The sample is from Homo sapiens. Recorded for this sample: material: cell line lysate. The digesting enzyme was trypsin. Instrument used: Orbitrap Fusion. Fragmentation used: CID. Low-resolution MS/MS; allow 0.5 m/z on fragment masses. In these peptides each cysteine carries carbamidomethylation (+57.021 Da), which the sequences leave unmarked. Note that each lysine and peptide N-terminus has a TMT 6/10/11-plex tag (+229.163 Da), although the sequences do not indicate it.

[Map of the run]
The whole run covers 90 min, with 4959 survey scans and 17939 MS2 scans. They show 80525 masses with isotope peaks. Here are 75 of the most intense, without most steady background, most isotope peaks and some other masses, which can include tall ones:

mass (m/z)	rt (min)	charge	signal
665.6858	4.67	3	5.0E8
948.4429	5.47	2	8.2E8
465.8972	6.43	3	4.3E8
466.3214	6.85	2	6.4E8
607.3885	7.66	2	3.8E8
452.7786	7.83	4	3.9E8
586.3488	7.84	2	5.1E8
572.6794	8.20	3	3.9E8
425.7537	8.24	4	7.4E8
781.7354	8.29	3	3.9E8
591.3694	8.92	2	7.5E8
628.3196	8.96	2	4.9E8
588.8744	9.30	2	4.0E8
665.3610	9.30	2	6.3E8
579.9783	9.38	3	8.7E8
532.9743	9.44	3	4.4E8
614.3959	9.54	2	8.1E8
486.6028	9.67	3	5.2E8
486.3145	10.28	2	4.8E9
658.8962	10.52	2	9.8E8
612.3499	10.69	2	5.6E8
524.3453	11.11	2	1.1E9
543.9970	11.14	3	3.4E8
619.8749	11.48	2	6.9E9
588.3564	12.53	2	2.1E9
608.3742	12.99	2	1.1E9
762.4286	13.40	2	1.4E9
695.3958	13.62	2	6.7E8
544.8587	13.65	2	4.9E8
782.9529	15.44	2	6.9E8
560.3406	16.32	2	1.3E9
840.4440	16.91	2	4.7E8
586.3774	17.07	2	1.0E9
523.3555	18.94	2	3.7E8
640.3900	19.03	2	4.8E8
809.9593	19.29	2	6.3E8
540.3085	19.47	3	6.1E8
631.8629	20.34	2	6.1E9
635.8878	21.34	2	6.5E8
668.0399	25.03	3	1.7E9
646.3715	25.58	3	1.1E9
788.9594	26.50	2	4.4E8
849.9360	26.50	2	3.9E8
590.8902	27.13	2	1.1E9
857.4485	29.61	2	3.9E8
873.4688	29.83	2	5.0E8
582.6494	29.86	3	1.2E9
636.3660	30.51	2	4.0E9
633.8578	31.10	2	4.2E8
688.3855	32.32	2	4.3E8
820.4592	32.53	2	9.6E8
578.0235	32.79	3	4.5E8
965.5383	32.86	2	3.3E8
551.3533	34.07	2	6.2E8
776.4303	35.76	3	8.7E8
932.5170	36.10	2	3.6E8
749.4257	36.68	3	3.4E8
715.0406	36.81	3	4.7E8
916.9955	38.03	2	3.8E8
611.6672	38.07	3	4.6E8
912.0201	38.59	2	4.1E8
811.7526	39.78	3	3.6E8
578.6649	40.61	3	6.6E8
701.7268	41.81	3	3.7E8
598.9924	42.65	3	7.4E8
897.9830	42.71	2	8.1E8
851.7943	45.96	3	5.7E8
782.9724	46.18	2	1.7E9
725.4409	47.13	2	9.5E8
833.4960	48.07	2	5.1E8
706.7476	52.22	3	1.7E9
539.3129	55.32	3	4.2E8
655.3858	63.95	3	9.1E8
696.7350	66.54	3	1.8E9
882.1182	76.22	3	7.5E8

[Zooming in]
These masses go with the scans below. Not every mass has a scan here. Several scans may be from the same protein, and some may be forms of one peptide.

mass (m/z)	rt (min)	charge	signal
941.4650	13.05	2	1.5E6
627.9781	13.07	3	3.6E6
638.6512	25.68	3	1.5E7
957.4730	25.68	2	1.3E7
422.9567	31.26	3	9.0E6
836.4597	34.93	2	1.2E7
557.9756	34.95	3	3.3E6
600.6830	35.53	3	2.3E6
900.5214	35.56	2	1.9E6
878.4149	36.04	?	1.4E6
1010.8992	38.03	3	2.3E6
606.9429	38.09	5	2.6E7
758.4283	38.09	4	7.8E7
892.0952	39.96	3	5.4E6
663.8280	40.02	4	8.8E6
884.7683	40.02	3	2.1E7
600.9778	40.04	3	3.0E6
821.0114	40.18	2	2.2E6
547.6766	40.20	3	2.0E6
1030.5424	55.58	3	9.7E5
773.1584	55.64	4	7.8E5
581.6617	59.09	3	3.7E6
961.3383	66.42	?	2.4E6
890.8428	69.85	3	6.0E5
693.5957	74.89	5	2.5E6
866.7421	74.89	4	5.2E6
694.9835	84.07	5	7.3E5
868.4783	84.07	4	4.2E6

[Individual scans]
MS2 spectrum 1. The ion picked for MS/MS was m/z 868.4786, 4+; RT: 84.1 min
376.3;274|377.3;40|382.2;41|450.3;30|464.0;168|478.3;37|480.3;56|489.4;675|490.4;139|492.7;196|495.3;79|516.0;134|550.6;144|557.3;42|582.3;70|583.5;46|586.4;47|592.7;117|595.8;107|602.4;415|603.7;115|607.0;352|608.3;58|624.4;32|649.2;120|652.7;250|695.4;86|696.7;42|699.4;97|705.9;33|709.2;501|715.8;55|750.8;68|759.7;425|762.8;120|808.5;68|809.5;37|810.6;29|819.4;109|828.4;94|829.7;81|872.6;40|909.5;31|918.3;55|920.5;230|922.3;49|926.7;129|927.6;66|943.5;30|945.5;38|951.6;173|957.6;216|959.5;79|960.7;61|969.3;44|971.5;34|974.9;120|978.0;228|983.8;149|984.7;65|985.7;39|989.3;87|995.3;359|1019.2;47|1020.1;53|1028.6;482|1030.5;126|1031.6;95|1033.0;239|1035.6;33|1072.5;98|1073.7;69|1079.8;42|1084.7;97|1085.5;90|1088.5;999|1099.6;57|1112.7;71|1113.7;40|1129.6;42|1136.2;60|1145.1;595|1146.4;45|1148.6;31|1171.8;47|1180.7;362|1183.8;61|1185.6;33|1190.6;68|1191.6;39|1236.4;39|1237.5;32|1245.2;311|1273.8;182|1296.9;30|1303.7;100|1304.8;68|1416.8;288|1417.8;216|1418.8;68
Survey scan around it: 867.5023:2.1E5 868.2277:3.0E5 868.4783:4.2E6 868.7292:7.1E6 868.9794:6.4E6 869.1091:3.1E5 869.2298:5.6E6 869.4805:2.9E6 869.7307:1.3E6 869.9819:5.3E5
Candidates, best first:
* DQIIEMACLITDSDLNILAEGPNLIIK: 0.99
Protein: Oligoribonuclease, mitochondrial (REXO2, Q9Y3B8)
Fragment matches: 376.3 [y1 +K] | 489.4 [y2 +I] | 602.4 [y3 +I] | 829.7 [y5 +NL] | 926.7 [y6 +P] | 464.0 [y6 2+] | 983.8 [y7 +G] | 1112.7 [y8 +E] | 1183.8 [y9 +A] | 592.7 [y9 2+] | 1296.9 [y10 +L] | 649.2 [y10 2+] | 819.4 [y13 2+ +LNI] | 920.5 [y15 2+ +SD] | 978.0 [y16 2+ +D] | 1028.6 [y17 2+ +T] | 1084.7 [y18 2+ +I] | 586.4 [b3 +DQI] | 699.4 [b4 +I] | 828.4 [b5 +E] | 959.5 [b6 +M] | 1030.5 [b7 +A] | 516.0 [b7 2+] | 1190.6 [b8 +C] | 595.8 [b8 2+] | 1303.7 [b9 +L] | 1416.8 [b10 +I] | 974.9 [b15 2+] | 377.3 [y1 13C] | 490.4 [y2 13C] | 927.6 [y6 13C] | 960.7 [b6 13C] | 984.7 [y7 13C] | 1113.7 [y8 13C] | 1191.6 [b8 13C] | 1304.8 [b9 13C] | 1417.8 [b10 13C]

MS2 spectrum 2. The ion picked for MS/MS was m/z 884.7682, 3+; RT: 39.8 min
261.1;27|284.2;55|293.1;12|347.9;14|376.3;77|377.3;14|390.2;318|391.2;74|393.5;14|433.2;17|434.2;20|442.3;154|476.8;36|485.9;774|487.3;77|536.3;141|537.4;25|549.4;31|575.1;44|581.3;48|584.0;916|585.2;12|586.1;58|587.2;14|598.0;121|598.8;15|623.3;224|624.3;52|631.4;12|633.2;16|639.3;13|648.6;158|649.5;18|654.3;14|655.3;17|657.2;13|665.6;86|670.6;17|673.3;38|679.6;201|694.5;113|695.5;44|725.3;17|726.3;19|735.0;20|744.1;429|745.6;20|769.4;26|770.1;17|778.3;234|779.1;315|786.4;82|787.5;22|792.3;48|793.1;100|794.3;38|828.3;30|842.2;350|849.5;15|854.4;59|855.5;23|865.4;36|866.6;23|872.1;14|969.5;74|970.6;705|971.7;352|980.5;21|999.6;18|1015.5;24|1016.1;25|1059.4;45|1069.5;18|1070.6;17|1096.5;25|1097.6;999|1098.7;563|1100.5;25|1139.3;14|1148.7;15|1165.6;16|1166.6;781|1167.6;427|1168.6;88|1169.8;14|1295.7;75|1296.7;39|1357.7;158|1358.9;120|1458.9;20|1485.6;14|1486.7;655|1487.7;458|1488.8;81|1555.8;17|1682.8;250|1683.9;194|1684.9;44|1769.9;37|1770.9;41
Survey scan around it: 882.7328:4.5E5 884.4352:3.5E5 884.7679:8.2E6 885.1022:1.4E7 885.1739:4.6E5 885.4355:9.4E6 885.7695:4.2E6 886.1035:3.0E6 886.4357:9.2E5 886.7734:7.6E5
Candidates, best first:
* GFFICDQPYEPVSPYSCK: 0.99
Protein: Bifunctional glutamate/proline--tRNA ligase (EPRS1, P07814)
Fragment matches: 376.3 [y1 +K] | 536.3 [y2 +C] | 623.3 [y3 +S] | 786.4 [y4 +Y] | 442.3 [y5 2+ +P] | 970.6 [y6 +S] | 485.9 [y6 2+] | 1166.6 [y8 +PV] | 584.0 [y8 2+] | 1295.7 [y9 +E] | 648.6 [y9 2+] | 1555.8 [y11 +PY] | 778.3 [y11 2+] | 434.2 [b2 +GF] | 581.3 [b3 +F] | 694.5 [b4 +I] | 854.4 [b5 +C] | 969.5 [b6 +D] | 1097.6 [b7 +Q] | 598.0 [b8 2+ +P] | 1357.7 [b9 +Y] | 679.6 [b9 2+] | 1486.7 [b10 +E] | 744.1 [b10 2+] | 1682.8 [b12 +PV] | 1769.9 [b13 +S] | 1015.5 [b15 2+ +PY] | 865.4 [y5-H2O] | 735.0 [b10-H2O 2+] | 842.2 [b12 2+ or y12 2+] | 377.3 [y1 13C] | 537.4 [y2 13C] | 624.3 [y3 13C] | 695.5 [b4 13C] | 787.5 [y4 13C] | 855.5 [b5 13C] | 866.6 [y5-H2O 13C] | 971.7 [y6 13C] | 1098.7 [b7 13C] | 1167.6 [y8 13C] | 1296.7 [y9 13C] | 1358.9 [b9 13C] | 1487.7 [b10 13C] | 1770.9 [b13 13C]

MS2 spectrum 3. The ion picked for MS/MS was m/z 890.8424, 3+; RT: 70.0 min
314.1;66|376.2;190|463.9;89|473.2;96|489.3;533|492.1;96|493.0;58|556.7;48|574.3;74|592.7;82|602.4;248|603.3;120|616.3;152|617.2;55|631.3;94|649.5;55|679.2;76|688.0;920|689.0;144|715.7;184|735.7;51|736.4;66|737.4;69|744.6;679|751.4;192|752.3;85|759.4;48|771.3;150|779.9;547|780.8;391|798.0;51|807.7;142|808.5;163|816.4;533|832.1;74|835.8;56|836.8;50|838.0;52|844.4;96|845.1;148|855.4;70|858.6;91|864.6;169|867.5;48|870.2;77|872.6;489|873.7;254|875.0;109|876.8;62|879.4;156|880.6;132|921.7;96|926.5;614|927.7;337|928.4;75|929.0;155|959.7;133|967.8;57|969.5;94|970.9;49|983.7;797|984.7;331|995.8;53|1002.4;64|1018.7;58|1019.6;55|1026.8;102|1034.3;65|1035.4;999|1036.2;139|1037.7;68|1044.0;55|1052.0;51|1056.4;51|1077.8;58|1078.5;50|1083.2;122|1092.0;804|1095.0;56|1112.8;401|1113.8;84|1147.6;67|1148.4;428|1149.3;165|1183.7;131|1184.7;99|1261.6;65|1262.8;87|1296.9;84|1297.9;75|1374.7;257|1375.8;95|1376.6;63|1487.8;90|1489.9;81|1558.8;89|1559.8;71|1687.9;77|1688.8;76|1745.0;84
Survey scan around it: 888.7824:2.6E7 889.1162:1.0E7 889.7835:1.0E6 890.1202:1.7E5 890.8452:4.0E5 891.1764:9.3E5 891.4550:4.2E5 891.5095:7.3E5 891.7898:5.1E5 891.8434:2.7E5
Compared with scan 1, the neutral mass is about 800.38 Da lighter. Recurring here: scan 1's y2, y3, y6, y6 2+, y7, y8, y9 and y10. Shifted by that mass: that scan's b10 to 616.3 (b3 here).
Candidates, best first:
* CLITDSDLNILAEGPNLIIK: 0.99
Protein: Oligoribonuclease, mitochondrial (REXO2, Q9Y3B8)
Fragment matches: 376.2 [y1 +K] | 489.3 [y2 +I] | 602.4 [y3 +I] | 715.7 [y4 +L] | 926.5 [y6 +PN] | 463.9 [y6 2+] | 983.7 [y7 +G] | 1112.8 [y8 +E] | 1183.7 [y9 +A] | 1296.9 [y10 +L] | 876.8 [y14 2+] | 616.3 [b3 +CLI] | 1147.6 [b8] | 1261.6 [b9 +N] | 631.3 [b9 2+] | 1374.7 [b10 +I] | 688.0 [b10 2+] | 1487.8 [b11 +L] | 744.6 [b11 2+] | 1558.8 [b12 +A] | 779.9 [b12 2+] | 1687.9 [b13 +E] | 844.4 [b13 2+] | 1745.0 [b14 +G] | 872.6 [b14 2+] | 921.7 [b15 2+ +P] | 1035.4 [b17 2+ +NL] | 1092.0 [b18 2+ +I] | 1148.4 [b19 2+ +I] | 867.5 [y14-H2O 2+] | 603.3 [y3 13C] | 617.2 [b3 13C] | 927.7 [y6 13C] | 984.7 [y7 13C] | 1113.8 [y8 13C] | 1184.7 [y9 13C] | 1297.9 [y10 13C] | 1375.8 [b10 13C] | 1559.8 [b12 13C] | 1688.8 [b13 13C]

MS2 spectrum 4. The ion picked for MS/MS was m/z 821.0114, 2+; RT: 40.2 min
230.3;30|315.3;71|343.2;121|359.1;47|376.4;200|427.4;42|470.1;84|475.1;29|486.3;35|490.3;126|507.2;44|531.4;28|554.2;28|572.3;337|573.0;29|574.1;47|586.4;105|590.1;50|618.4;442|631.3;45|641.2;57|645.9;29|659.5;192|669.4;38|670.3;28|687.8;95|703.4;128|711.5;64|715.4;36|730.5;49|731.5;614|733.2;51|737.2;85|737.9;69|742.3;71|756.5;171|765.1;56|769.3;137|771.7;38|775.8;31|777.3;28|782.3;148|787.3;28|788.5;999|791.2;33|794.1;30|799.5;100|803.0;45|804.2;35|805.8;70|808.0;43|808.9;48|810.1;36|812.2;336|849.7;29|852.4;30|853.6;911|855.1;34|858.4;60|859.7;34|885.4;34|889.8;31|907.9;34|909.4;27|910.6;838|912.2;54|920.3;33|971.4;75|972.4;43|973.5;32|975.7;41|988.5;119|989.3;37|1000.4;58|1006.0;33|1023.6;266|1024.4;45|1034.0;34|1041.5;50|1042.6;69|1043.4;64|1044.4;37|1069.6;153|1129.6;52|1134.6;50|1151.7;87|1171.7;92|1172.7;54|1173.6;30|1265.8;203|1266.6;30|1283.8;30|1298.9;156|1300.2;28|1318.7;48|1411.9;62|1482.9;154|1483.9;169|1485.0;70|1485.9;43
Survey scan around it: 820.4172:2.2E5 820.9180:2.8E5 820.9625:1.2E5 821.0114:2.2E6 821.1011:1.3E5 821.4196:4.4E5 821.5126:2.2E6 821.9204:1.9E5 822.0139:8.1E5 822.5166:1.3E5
Candidates, best first:
* LFQLGPPSPVK: 0.99
Protein: Securin (PTTG1, O95997) (or a close relative)
Fragment matches: 376.4 [y1 +K] | 572.3 [y3 +PV] | 659.5 [y4 +S] | 756.5 [y5 +P] | 853.6 [y6 +P] | 910.6 [y7 +G] | 1023.6 [y8 +L] | 1151.7 [y9 +Q] | 1298.9 [y10 +F] | 343.2 [b1 +L] | 490.3 [b2 +F] | 618.4 [b3 +Q] | 731.5 [b4 +L] | 788.5 [b5 +G] | 1069.6 [b8 +PPS] | 1265.8 [b10 +PV] | 315.3 [a1] | 703.4 [a4] | 812.2 [precursor-H2O 2+] | 1024.4 [y8 13C] | 1266.6 [b10 13C]

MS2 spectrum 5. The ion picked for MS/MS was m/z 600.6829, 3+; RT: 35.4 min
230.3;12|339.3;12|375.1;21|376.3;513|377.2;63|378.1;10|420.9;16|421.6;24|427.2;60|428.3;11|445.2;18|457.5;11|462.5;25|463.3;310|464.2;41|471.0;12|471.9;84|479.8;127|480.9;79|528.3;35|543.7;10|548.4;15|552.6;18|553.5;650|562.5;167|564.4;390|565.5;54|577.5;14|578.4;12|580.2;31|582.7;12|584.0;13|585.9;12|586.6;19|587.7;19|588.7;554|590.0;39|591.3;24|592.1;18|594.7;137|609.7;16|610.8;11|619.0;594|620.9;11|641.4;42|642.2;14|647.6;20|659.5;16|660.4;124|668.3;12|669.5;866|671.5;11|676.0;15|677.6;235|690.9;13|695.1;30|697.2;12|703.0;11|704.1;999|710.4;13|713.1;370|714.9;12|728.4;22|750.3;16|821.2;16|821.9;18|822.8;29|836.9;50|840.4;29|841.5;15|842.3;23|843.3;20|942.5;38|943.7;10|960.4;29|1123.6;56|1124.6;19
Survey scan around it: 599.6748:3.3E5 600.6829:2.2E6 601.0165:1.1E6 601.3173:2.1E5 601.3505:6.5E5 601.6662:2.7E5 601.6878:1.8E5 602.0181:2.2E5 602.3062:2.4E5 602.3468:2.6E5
Candidates, best first:
* VGAAISMTYITSK: 0.99
Protein: Signal recognition particle receptor subunit alpha (SRPRA, P08240)
Fragment matches: 376.3 [y1 +K] | 463.3 [y2 +S] | 564.4 [y3 +T] | 677.6 [y4 +I] | 840.4 [y5 +Y] | 528.3 [b4] | 641.4 [b5 +I] | 728.4 [b6 +S] | 960.4 [b8 +MT] | 1123.6 [b9 +Y] | 562.5 [b9 2+] | 619.0 [b10 2+ +I] | 669.5 [b11 2+ +T] | 713.1 [b12 2+ +S] | 942.5 [b8-H2O] | 553.5 [b9-H2O 2+] | 704.1 [b12-H2O 2+] | 660.4 [y4-NH3 or b11-H2O 2+] | 594.7 [precursor-H2O 3+] | 377.2 [y1 13C] | 464.2 [y2 13C] | 565.5 [y3 13C] | 642.2 [b5 13C] | 943.7 [b8-H2O 13C] | 1124.6 [b9 13C]

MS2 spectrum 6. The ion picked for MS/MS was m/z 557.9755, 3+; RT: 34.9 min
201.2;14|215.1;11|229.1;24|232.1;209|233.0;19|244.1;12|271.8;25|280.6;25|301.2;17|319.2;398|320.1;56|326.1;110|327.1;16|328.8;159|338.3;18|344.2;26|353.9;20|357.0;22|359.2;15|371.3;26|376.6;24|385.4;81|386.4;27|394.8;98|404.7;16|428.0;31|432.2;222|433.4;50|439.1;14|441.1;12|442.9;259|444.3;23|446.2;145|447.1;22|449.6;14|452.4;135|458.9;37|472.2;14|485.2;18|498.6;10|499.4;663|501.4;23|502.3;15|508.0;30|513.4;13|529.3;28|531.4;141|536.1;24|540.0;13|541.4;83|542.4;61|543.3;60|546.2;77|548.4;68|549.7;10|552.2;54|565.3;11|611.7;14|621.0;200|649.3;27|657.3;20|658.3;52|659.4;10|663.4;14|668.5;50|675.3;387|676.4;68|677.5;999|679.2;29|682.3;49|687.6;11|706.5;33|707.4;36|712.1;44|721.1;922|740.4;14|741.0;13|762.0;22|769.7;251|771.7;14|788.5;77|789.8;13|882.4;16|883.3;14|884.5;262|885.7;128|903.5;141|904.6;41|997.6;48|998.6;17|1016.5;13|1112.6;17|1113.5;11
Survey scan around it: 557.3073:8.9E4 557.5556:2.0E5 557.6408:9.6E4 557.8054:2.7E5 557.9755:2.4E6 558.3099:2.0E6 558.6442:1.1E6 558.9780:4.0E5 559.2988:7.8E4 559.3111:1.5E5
Candidates, best first:
* ESLPIDIDQLSGR: 0.99
Protein: Oxidation resistance protein 1 (OXR1, Q8N573)
Fragment matches: 232.1 [y2 +GR] | 319.2 [y3 +S] | 432.2 [y4 +L] | 675.3 [y6 +DQ] | 788.5 [y7 +I] | 394.8 [y7 2+] | 903.5 [y8 +D] | 452.4 [y8 2+] | 446.2 [b2 +ES] | 328.8 [b4 2+ +LP] | 884.5 [b6 +ID] | 442.9 [b6 2+] | 997.6 [b7 +I] | 499.4 [b7 2+] | 621.0 [b9 2+ +DQ] | 677.5 [b10 2+ +L] | 721.1 [b11 2+ +S] | 658.3 [y6-NH3] | 541.4 [b3-H2O] | 531.4 [a3] | 433.4 [y4 13C] | 447.1 [b2 13C] | 659.4 [y6-NH3 13C] | 676.4 [y6 13C] | 904.6 [y8 13C] | 998.6 [b7 13C]

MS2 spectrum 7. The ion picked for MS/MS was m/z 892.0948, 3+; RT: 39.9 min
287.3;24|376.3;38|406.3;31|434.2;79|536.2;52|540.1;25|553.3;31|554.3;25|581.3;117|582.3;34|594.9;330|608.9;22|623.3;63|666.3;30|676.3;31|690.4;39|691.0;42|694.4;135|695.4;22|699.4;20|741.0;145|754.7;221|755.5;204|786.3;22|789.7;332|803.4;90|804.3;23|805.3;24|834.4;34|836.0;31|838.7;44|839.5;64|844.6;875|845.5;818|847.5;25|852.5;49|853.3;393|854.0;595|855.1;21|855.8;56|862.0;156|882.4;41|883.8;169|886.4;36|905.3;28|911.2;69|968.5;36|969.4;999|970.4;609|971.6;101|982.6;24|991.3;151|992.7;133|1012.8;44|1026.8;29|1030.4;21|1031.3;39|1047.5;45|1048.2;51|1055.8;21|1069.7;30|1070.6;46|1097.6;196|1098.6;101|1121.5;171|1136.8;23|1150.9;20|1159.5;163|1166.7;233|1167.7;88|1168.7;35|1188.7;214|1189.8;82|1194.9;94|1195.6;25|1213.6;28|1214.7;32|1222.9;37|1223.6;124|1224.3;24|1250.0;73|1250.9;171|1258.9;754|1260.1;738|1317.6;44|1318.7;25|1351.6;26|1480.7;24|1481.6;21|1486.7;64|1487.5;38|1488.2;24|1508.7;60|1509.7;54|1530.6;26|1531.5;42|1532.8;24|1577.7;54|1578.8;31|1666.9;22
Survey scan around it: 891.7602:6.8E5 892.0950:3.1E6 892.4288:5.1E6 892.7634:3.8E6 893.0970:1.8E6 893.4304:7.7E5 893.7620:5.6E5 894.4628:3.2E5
Compared with scan 2, the neutral mass is about 21.98 Da heavier. Shared peaks include that scan's b3, b4, b6, b7, y1, y2, y3 and y8. Shifted by that mass, divided by the ion's charge: scan 2's b10 to 1508.7, b10 2+ to 754.7, y9 to 1317.6, y11 to 1577.7, y11 2+ to 789.7.
Candidates, best first:
* GFFICDQPYEPVSPYSCK and a sodium ion in place of a proton (+21.982 Da), position not fixed by the fragments: 0.90
Protein: Bifunctional glutamate/proline--tRNA ligase (EPRS1, P07814)
Fragment matches: 376.3 [y1 +K] | 536.2 [y2 +C] | 623.3 [y3 +S] | 1069.7 [y7] | 1166.7 [y8 +P] | 1317.6 [y9 +E[+21.9819]] | 1480.7 [y10 +Y] | 741.0 [y10 2+] | 1577.7 [y11 +P] | 789.7 [y11 2+] | 911.2 [y13 2+ +DQ] | 991.3 [y14 2+ +C] | 1047.5 [y15 2+ +I] | 1121.5 [y16 2+ +F] | 1194.9 [y17 2+ +F] | 287.3 [b1 +G] | 434.2 [b2 +F] | 581.3 [b3 +F] | 694.4 [b4 +I] | 969.4 [b6 +CD] | 1097.6 [b7 +Q] | 1508.7 [b10 +PYE[+21.9819]] | 754.7 [b10 2+] | 803.4 [b11 2+ +P] | 406.3 [a2] | 553.3 [a3] | 853.3 [y12 2+ or b12 2+] | 582.3 [b3 13C] | 695.4 [b4 13C] | 1098.6 [b7 13C] | 1167.7 [y8 13C] | 1318.7 [y9 13C] | 1481.6 [y10 13C] | 1509.7 [b10 13C] | 1578.8 [y11 13C]

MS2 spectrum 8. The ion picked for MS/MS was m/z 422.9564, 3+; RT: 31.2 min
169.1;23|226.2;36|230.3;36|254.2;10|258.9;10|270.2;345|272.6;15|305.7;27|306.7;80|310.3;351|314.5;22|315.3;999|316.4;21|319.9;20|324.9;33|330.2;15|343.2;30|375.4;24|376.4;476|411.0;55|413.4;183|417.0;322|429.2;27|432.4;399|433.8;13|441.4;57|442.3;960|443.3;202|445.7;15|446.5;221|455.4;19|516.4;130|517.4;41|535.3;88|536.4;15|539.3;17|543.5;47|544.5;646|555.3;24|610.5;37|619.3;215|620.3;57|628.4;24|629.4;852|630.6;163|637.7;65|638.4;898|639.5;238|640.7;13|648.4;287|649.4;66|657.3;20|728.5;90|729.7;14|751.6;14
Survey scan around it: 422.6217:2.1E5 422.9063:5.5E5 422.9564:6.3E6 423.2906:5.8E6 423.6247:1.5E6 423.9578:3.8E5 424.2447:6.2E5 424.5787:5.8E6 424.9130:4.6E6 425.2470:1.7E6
Candidates, best first:
* LVPVLS[-18.0106]AK: 0.90
Protein: Transaldolase (TALDO1, P37837)
Fragment matches: 516.4 [y3 +S[-18.0106]AK] | 629.4 [y4 +L] | 728.5 [y5 +V] | 413.4 [y6 2+ +P] | 343.2 [b1 +L] | 442.3 [b2 +V] | 638.4 [b4 +PV] | 319.9 [b4 2+] | 411.0 [b6 2+ +LS[-18.0106]] | 446.5 [b7 2+ +A] | 315.3 [a1 or y4 2+] | 376.4 [b5 2+ or y1] | 417.0 [precursor-H2O 3+] | 443.3 [b2 13C] | 517.4 [y3 13C] | 630.6 [y4 13C] | 639.5 [b4 13C] | 729.7 [y5 13C]

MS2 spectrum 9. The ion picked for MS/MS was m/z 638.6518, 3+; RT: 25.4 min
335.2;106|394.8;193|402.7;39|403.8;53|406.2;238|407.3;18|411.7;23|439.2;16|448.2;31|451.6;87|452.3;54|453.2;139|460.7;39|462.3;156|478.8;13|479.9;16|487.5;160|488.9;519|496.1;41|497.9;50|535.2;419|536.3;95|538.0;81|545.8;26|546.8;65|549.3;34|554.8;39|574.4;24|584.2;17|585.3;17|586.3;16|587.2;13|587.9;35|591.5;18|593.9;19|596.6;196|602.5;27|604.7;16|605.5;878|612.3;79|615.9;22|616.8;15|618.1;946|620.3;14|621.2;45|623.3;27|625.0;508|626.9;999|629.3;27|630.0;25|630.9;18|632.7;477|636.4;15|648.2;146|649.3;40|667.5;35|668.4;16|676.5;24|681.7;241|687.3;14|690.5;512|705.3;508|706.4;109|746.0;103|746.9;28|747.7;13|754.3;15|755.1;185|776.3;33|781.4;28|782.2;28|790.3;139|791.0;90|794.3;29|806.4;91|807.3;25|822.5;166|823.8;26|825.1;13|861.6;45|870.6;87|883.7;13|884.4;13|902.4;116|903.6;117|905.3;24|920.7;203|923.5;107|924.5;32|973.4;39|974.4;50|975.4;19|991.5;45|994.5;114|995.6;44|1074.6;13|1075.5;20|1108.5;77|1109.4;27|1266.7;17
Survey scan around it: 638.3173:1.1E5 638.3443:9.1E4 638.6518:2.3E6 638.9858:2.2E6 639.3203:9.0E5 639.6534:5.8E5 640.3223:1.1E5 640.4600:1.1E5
Candidates, best first:
* AFTSWTANTGIEACR: 0.99
Protein: Peroxisomal acyl-coenzyme A oxidase 1 (ACOX1, Q15067)
Fragment matches: 335.2 [y2 +CR] | 406.2 [y3 +A] | 535.2 [y4 +E] | 648.2 [y5 +I] | 705.3 [y6 +G] | 806.4 [y7 +T] | 403.8 [y7 2+] | 460.7 [y8 2+ +N] | 991.5 [y9 +A] | 546.8 [y10 2+ +T] | 448.2 [b2 +AF] | 549.3 [b3 +T] | 822.5 [b5 +SW] | 923.5 [b6 +T] | 462.3 [b6 2+] | 994.5 [b7 +A] | 497.9 [b7 2+] | 1108.5 [b8 +N] | 554.8 [b8 2+] | 605.5 [b9 2+ +T] | 690.5 [b11 2+ +GI] | 755.1 [b12 2+ +E] | 790.3 [b13 2+ +A] | 870.6 [b14 2+ +C] | 394.8 [y7-H2O 2+] | 902.4 [y8-H2O] | 973.4 [y9-H2O] | 974.4 [y9-NH3] | 1075.5 [y10-NH3] | 538.0 [y10-H2O 2+] | 488.9 [b7-H2O 2+] | 545.8 [b8-H2O 2+] | 596.6 [b9-H2O 2+] | 625.0 [b10-H2O 2+] | 746.0 [b12-H2O 2+] | 781.4 [b13-H2O 2+] | 632.7 [precursor-H2O 3+] | 407.3 [y3 13C] | 536.3 [y4 13C] | 649.3 [y5 13C] | 706.4 [y6 13C] | 924.5 [b6 13C] | 975.4 [y9-NH3 13C] | 995.6 [b7 13C] | 1109.4 [b8 13C]

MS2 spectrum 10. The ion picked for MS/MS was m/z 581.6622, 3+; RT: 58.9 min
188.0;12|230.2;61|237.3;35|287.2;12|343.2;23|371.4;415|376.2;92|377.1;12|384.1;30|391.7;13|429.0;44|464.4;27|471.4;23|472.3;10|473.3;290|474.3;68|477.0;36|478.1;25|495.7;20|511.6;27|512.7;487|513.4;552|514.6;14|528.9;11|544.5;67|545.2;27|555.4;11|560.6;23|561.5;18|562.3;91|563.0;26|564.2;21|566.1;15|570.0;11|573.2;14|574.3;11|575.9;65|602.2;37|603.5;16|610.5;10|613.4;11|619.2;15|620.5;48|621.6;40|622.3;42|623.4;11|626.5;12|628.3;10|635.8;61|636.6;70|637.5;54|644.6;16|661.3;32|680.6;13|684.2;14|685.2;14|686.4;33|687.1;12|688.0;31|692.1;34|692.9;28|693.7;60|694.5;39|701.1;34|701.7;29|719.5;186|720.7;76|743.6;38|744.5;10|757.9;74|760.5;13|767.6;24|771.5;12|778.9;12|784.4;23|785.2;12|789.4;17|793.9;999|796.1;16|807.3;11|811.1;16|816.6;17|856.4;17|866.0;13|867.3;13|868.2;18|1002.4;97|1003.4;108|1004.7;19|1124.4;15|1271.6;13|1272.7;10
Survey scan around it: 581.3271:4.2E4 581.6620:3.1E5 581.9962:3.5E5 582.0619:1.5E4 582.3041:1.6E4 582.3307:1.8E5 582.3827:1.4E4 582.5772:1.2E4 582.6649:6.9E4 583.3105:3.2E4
Candidates, best first:
* LQMWVDVFPK and a sodium ion in place of a proton (+21.982 Da), position not fixed by the fragments: 0.90
Protein: Myoferlin (MYOF, Q9NZM1)
Fragment matches: 376.2 [y1 +K] | 473.3 [y2 +P] | 237.3 [y2 2+] | 620.5 [y3 +F] | 719.5 [y4 +V] | 429.0 [y5 2+ +D[+21.9819]] | 701.1 [y9 2+] | 343.2 [b1 +L] | 471.4 [b2 +Q] | 602.2 [b3 +M] | 512.7 [b6 2+ +WVD[+21.9819]] | 635.8 [b8 2+ +VF] | 562.3 [b7 2+ or y7-H2O 2+] | 575.9 [precursor-H2O 3+] | 377.1 [y1 13C] | 472.3 [b2 13C] | 474.3 [y2 13C] | 720.7 [y4 13C]

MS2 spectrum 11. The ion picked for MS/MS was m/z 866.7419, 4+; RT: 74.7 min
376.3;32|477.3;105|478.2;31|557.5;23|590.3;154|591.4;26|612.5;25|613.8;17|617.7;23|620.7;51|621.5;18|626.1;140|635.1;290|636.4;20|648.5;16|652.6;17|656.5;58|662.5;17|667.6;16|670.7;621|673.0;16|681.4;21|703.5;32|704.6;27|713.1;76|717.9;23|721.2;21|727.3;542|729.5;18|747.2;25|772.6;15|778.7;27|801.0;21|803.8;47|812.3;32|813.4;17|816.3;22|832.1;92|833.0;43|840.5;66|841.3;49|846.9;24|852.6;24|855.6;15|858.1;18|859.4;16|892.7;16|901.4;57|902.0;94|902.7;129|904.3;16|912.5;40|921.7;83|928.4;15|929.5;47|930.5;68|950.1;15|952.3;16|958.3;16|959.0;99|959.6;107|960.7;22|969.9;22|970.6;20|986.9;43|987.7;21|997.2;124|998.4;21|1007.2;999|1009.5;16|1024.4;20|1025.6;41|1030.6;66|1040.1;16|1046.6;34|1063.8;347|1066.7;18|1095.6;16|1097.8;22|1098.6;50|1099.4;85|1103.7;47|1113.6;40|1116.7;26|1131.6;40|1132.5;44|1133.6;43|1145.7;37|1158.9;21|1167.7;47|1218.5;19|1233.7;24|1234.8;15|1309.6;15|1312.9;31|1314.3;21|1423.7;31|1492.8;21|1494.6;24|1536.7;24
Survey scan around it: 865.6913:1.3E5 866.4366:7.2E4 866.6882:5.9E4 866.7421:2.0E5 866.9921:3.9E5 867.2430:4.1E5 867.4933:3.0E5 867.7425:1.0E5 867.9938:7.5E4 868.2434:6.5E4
Candidates, best first:
* VTWLAETTHALPIPVICVTYEHLITK: 0.99
Protein: Bifunctional glutamate/proline--tRNA ligase (EPRS1, P07814)
Fragment matches: 376.3 [y1 +K] | 477.3 [y2 +T] | 590.3 [y3 +I] | 703.5 [y4 +L] | 840.5 [y5 +H] | 1132.5 [y7 +YE] | 1233.7 [y8 +T] | 1492.8 [y10 +CV] | 902.0 [y13 2+ +PVI] | 1098.6 [y17 2+] | 929.5 [b6] | 1030.6 [b7 +T] | 1131.6 [b8 +T] | 635.1 [b9 2+ +H] | 670.7 [b10 2+ +A] | 727.3 [b11 2+ +L] | 832.1 [b13 2+ +PI] | 959.0 [b23 3+] | 1113.6 [b8-H2O] | 626.1 [b9-H2O 2+] | 478.2 [y2 13C] | 591.4 [y3 13C] | 1234.8 [y8 13C]

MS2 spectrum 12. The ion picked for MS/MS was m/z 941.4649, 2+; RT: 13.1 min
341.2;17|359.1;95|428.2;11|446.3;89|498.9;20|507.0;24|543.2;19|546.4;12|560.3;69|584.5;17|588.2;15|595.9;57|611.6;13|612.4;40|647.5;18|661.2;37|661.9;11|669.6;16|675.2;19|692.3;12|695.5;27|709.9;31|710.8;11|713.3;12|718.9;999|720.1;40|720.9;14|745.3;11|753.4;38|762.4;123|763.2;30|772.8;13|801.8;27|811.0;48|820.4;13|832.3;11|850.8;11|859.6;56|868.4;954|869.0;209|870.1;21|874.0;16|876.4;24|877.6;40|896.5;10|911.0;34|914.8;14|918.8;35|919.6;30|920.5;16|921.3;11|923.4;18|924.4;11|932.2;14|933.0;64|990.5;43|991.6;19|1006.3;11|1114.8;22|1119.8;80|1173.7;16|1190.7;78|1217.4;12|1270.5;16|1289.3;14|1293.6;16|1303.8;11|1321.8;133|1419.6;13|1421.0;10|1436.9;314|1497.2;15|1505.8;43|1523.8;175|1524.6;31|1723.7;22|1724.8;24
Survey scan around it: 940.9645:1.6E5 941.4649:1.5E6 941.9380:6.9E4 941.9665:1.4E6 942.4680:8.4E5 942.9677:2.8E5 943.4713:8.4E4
Candidates, best first:
* RIITYNEAMDSPDQ: 0.99
Protein: FMR1-interacting protein NUFIP2 (NUFIP2, Q7Z417)
Fragment matches: 359.1 [y3 +PDQ] | 446.3 [y4 +S] | 612.4 [b3 +RII] | 876.4 [b5 +TY] | 990.5 [b6 +N] | 1119.8 [b7 +E] | 560.3 [b7 2+] | 1190.7 [b8 +A] | 595.9 [b8 2+] | 1321.8 [b9 +M] | 1436.9 [b10 +D] | 718.9 [b10 2+] | 1523.8 [b11 +S] | 762.4 [b11 2+] | 811.0 [b12 2+ +P] | 868.4 [b13 2+ +D] | 695.5 [b4-H2O] | 859.6 [b5-NH3] | 1505.8 [b11-H2O] | 991.6 [b6 13C] | 1524.6 [b11 13C]

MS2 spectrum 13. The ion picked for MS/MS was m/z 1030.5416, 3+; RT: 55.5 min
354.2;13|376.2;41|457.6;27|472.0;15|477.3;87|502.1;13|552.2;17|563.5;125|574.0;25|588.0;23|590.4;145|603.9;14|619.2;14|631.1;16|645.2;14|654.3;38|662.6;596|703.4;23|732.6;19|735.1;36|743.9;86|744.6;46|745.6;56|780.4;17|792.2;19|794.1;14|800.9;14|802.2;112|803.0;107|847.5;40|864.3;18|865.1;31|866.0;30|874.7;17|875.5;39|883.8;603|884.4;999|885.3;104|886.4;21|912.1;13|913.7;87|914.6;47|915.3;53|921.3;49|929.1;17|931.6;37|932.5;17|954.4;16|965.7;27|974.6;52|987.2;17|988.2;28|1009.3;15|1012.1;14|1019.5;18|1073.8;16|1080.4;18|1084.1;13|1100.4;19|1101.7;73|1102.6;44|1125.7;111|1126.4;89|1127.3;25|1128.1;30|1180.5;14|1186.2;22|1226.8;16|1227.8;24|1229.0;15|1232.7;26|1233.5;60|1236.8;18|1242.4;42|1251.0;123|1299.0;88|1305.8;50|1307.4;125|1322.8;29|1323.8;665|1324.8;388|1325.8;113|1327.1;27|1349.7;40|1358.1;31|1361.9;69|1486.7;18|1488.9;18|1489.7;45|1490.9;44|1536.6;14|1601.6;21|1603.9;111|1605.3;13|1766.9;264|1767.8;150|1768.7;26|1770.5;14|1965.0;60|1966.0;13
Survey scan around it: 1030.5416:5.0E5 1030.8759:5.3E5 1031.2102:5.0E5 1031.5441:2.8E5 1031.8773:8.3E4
Candidates, best first:
* ELDSGAEGLMEQNYPTPDPLLLTK: 0.99
Protein: FHF complex subunit HOOK-interacting protein 1A (FHIP1A, Q05DH4)
Fragment matches: 376.2 [y1 +K] | 477.3 [y2 +T] | 590.4 [y3 +L] | 913.7 [y6 +PLL] | 457.6 [y6 2+] | 1125.7 [y8 +PD] | 563.5 [y8 2+] | 1323.8 [y10 +PT] | 662.6 [y10 2+] | 743.9 [y11 2+ +Y] | 865.1 [y13 2+ +QN] | 931.6 [b7] | 1101.7 [b9 +GL] | 1232.7 [b10 +M] | 1361.9 [b11 +E] | 1489.7 [b12 +Q] | 745.6 [b12 2+] | 1603.9 [b13 +N] | 1766.9 [b14 +Y] | 883.8 [b14 2+] | 1965.0 [b16 +PT] | 1251.0 [b21 2+] | 1307.4 [b22 2+ +L] | 1305.8 [y10-H2O] | 802.2 [b6 or b13 2+] | 914.6 [y6 13C] | 932.5 [b7 13C] | 1102.6 [b9 13C] | 1324.8 [y10 13C] | 1490.9 [b12 13C] | 1767.8 [b14 13C] | 1966.0 [b16 13C]

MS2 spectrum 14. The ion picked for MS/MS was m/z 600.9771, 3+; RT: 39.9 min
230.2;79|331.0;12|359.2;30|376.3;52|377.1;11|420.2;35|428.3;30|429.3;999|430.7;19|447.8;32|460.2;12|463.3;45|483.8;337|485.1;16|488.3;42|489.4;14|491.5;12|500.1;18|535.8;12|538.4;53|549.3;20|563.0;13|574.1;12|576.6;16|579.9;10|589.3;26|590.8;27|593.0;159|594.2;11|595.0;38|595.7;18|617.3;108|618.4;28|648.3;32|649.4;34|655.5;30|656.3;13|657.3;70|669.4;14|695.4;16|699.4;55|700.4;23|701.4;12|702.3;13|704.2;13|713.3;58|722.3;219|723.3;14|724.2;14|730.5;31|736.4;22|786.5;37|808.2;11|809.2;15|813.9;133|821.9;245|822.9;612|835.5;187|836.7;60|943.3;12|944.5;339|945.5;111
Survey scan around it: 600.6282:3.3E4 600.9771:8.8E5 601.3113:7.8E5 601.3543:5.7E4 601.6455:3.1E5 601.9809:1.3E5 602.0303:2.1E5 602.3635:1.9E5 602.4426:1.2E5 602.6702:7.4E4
Candidates, best first:
* EEEIVDWWSK plus a sodium ion in place of a proton (+21.982 Da), site not determined: 0.90
Protein: Myoferlin (MYOF, Q9NZM1)
Fragment matches: 376.3 [y1 +K] | 463.3 [y2 +S] | 649.4 [y3 +W] | 835.5 [y4 +W] | 593.0 [y7 2+ +IVD[+21.9819]] | 657.3 [y8 2+ +E] | 722.3 [y9 2+ +E] | 488.3 [b2 +EE] | 617.3 [b3 +E] | 730.5 [b4 +I] | 483.8 [b6 2+ +VD[+21.9819]] | 589.3 [a3] | 377.1 [y1 13C] | 489.4 [b2 13C] | 618.4 [b3 13C]

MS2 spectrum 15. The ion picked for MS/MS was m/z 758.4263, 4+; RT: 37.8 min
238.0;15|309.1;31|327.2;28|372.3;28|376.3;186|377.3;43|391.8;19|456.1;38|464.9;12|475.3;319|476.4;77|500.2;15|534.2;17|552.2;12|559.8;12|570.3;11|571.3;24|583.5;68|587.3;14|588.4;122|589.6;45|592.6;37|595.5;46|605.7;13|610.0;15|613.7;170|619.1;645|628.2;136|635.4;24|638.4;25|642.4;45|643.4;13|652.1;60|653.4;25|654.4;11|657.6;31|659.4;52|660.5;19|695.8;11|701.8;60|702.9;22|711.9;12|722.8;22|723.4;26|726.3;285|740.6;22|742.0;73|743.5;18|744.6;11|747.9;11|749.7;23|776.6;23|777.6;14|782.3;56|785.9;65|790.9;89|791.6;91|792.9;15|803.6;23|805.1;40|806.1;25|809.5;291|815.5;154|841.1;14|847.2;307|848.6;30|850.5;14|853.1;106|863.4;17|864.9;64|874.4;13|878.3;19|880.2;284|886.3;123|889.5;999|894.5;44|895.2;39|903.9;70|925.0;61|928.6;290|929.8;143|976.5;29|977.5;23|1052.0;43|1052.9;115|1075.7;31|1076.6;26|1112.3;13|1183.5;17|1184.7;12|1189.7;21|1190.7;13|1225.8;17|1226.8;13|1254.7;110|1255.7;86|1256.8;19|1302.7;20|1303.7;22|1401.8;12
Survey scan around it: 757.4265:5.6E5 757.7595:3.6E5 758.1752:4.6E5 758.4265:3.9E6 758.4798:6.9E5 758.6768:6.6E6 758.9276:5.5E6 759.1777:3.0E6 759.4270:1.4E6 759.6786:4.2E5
Candidates, best first:
* GAAAAATGQPGTAPAGTPGAPPLAGMAIVK: 0.99
Protein: Transcription intermediary factor 1-beta (TRIM28, Q13263)
Fragment matches: 376.3 [y1 +K] | 475.3 [y2 +V] | 588.4 [y3 +I] | 659.4 [y4 +A] | 613.7 [y10 2+] | 776.6 [y14 2+] | 805.1 [y15 2+ +G] | 889.5 [y17 2+ +PA] | 1052.0 [y21 2+] | 571.3 [b5] | 642.4 [b6 +A] | 928.6 [b9 +TGQ] | 1254.7 [b13] | 740.6 [b16 2+ +PAG] | 790.9 [b17 2+ +T] | 880.2 [y17-H2O 2+] | 894.5 [b20-H2O 2+] | 726.3 [y13 2+ or b7-NH3] | 377.3 [y1 13C] | 476.4 [y2 13C] | 589.6 [y3 13C] | 643.4 [b6 13C] | 660.5 [y4 13C] | 1255.7 [b13 13C]

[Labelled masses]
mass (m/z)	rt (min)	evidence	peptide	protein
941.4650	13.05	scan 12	RIITYNEAMDSPDQ	NUFIP2
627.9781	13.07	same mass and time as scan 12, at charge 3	RIITYNEAMDSPDQ	NUFIP2
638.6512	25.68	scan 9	AFTSWTANTGIEACR	ACOX1
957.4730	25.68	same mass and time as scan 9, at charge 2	AFTSWTANTGIEACR	ACOX1
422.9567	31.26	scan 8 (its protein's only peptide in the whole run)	LVPVLS[-18.0106]AK	TALDO1 (rests on one peptide)
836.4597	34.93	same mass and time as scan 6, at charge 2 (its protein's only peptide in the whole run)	ESLPIDIDQLSGR	OXR1 (rests on one peptide)
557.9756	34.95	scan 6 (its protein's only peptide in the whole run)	ESLPIDIDQLSGR	OXR1 (rests on one peptide)
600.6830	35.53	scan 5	VGAAISMTYITSK	SRPRA
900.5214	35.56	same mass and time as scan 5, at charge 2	VGAAISMTYITSK	SRPRA
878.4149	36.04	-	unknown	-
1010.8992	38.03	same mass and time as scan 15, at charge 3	GAAAAATGQPGTAPAGTPGAPPLAGMAIVK	TRIM28
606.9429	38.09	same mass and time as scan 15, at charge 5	GAAAAATGQPGTAPAGTPGAPPLAGMAIVK	TRIM28
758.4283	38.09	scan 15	GAAAAATGQPGTAPAGTPGAPPLAGMAIVK	TRIM28
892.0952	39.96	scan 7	GFFICDQPYEPVSPYSCK and a sodium ion in place of a proton (+21.982 Da), position not fixed by the fragments	EPRS1
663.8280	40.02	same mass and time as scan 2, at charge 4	GFFICDQPYEPVSPYSCK	EPRS1
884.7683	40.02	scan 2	GFFICDQPYEPVSPYSCK	EPRS1
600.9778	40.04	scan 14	EEEIVDWWSK, carrying a sodium ion in place of a proton (+21.982 Da) at an undetermined site	MYOF
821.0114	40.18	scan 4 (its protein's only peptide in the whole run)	LFQLGPPSPVK	PTTG1 (or a close relative) (rests on one peptide)
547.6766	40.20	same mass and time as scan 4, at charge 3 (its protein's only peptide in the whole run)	LFQLGPPSPVK	PTTG1 (or a close relative) (rests on one peptide)
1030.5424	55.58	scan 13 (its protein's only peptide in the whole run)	ELDSGAEGLMEQNYPTPDPLLLTK	FHIP1A (rests on one peptide)
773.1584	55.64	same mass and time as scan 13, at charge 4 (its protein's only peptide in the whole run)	ELDSGAEGLMEQNYPTPDPLLLTK	FHIP1A (rests on one peptide)
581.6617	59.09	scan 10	LQMWVDVFPK with a sodium ion in place of a proton (+21.982 Da) (unlocalised)	MYOF
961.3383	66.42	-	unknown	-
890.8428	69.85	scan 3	CLITDSDLNILAEGPNLIIK	REXO2
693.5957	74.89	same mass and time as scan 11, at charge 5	VTWLAETTHALPIPVICVTYEHLITK	EPRS1
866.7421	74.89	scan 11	VTWLAETTHALPIPVICVTYEHLITK	EPRS1
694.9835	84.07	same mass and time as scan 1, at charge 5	DQIIEMACLITDSDLNILAEGPNLIIK	REXO2
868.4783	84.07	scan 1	DQIIEMACLITDSDLNILAEGPNLIIK	REXO2

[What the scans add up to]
- Scans 1 and 3: 2 peptides of Oligoribonuclease, mitochondrial (REXO2, Q9Y3B8). These scans cover residues 58-84 of its 237 residues.
- Scans 2, 7 and 11: 2 peptides of Bifunctional glutamate/proline--tRNA ligase (EPRS1, P07814). These scans cover residues 607-632 and 676-693 of its 1512 residues.
- Scans 10 and 14: 2 peptides of Myoferlin (MYOF, Q9NZM1). These scans cover residues 1447-1456 and 1760-1769 of its 2061 residues.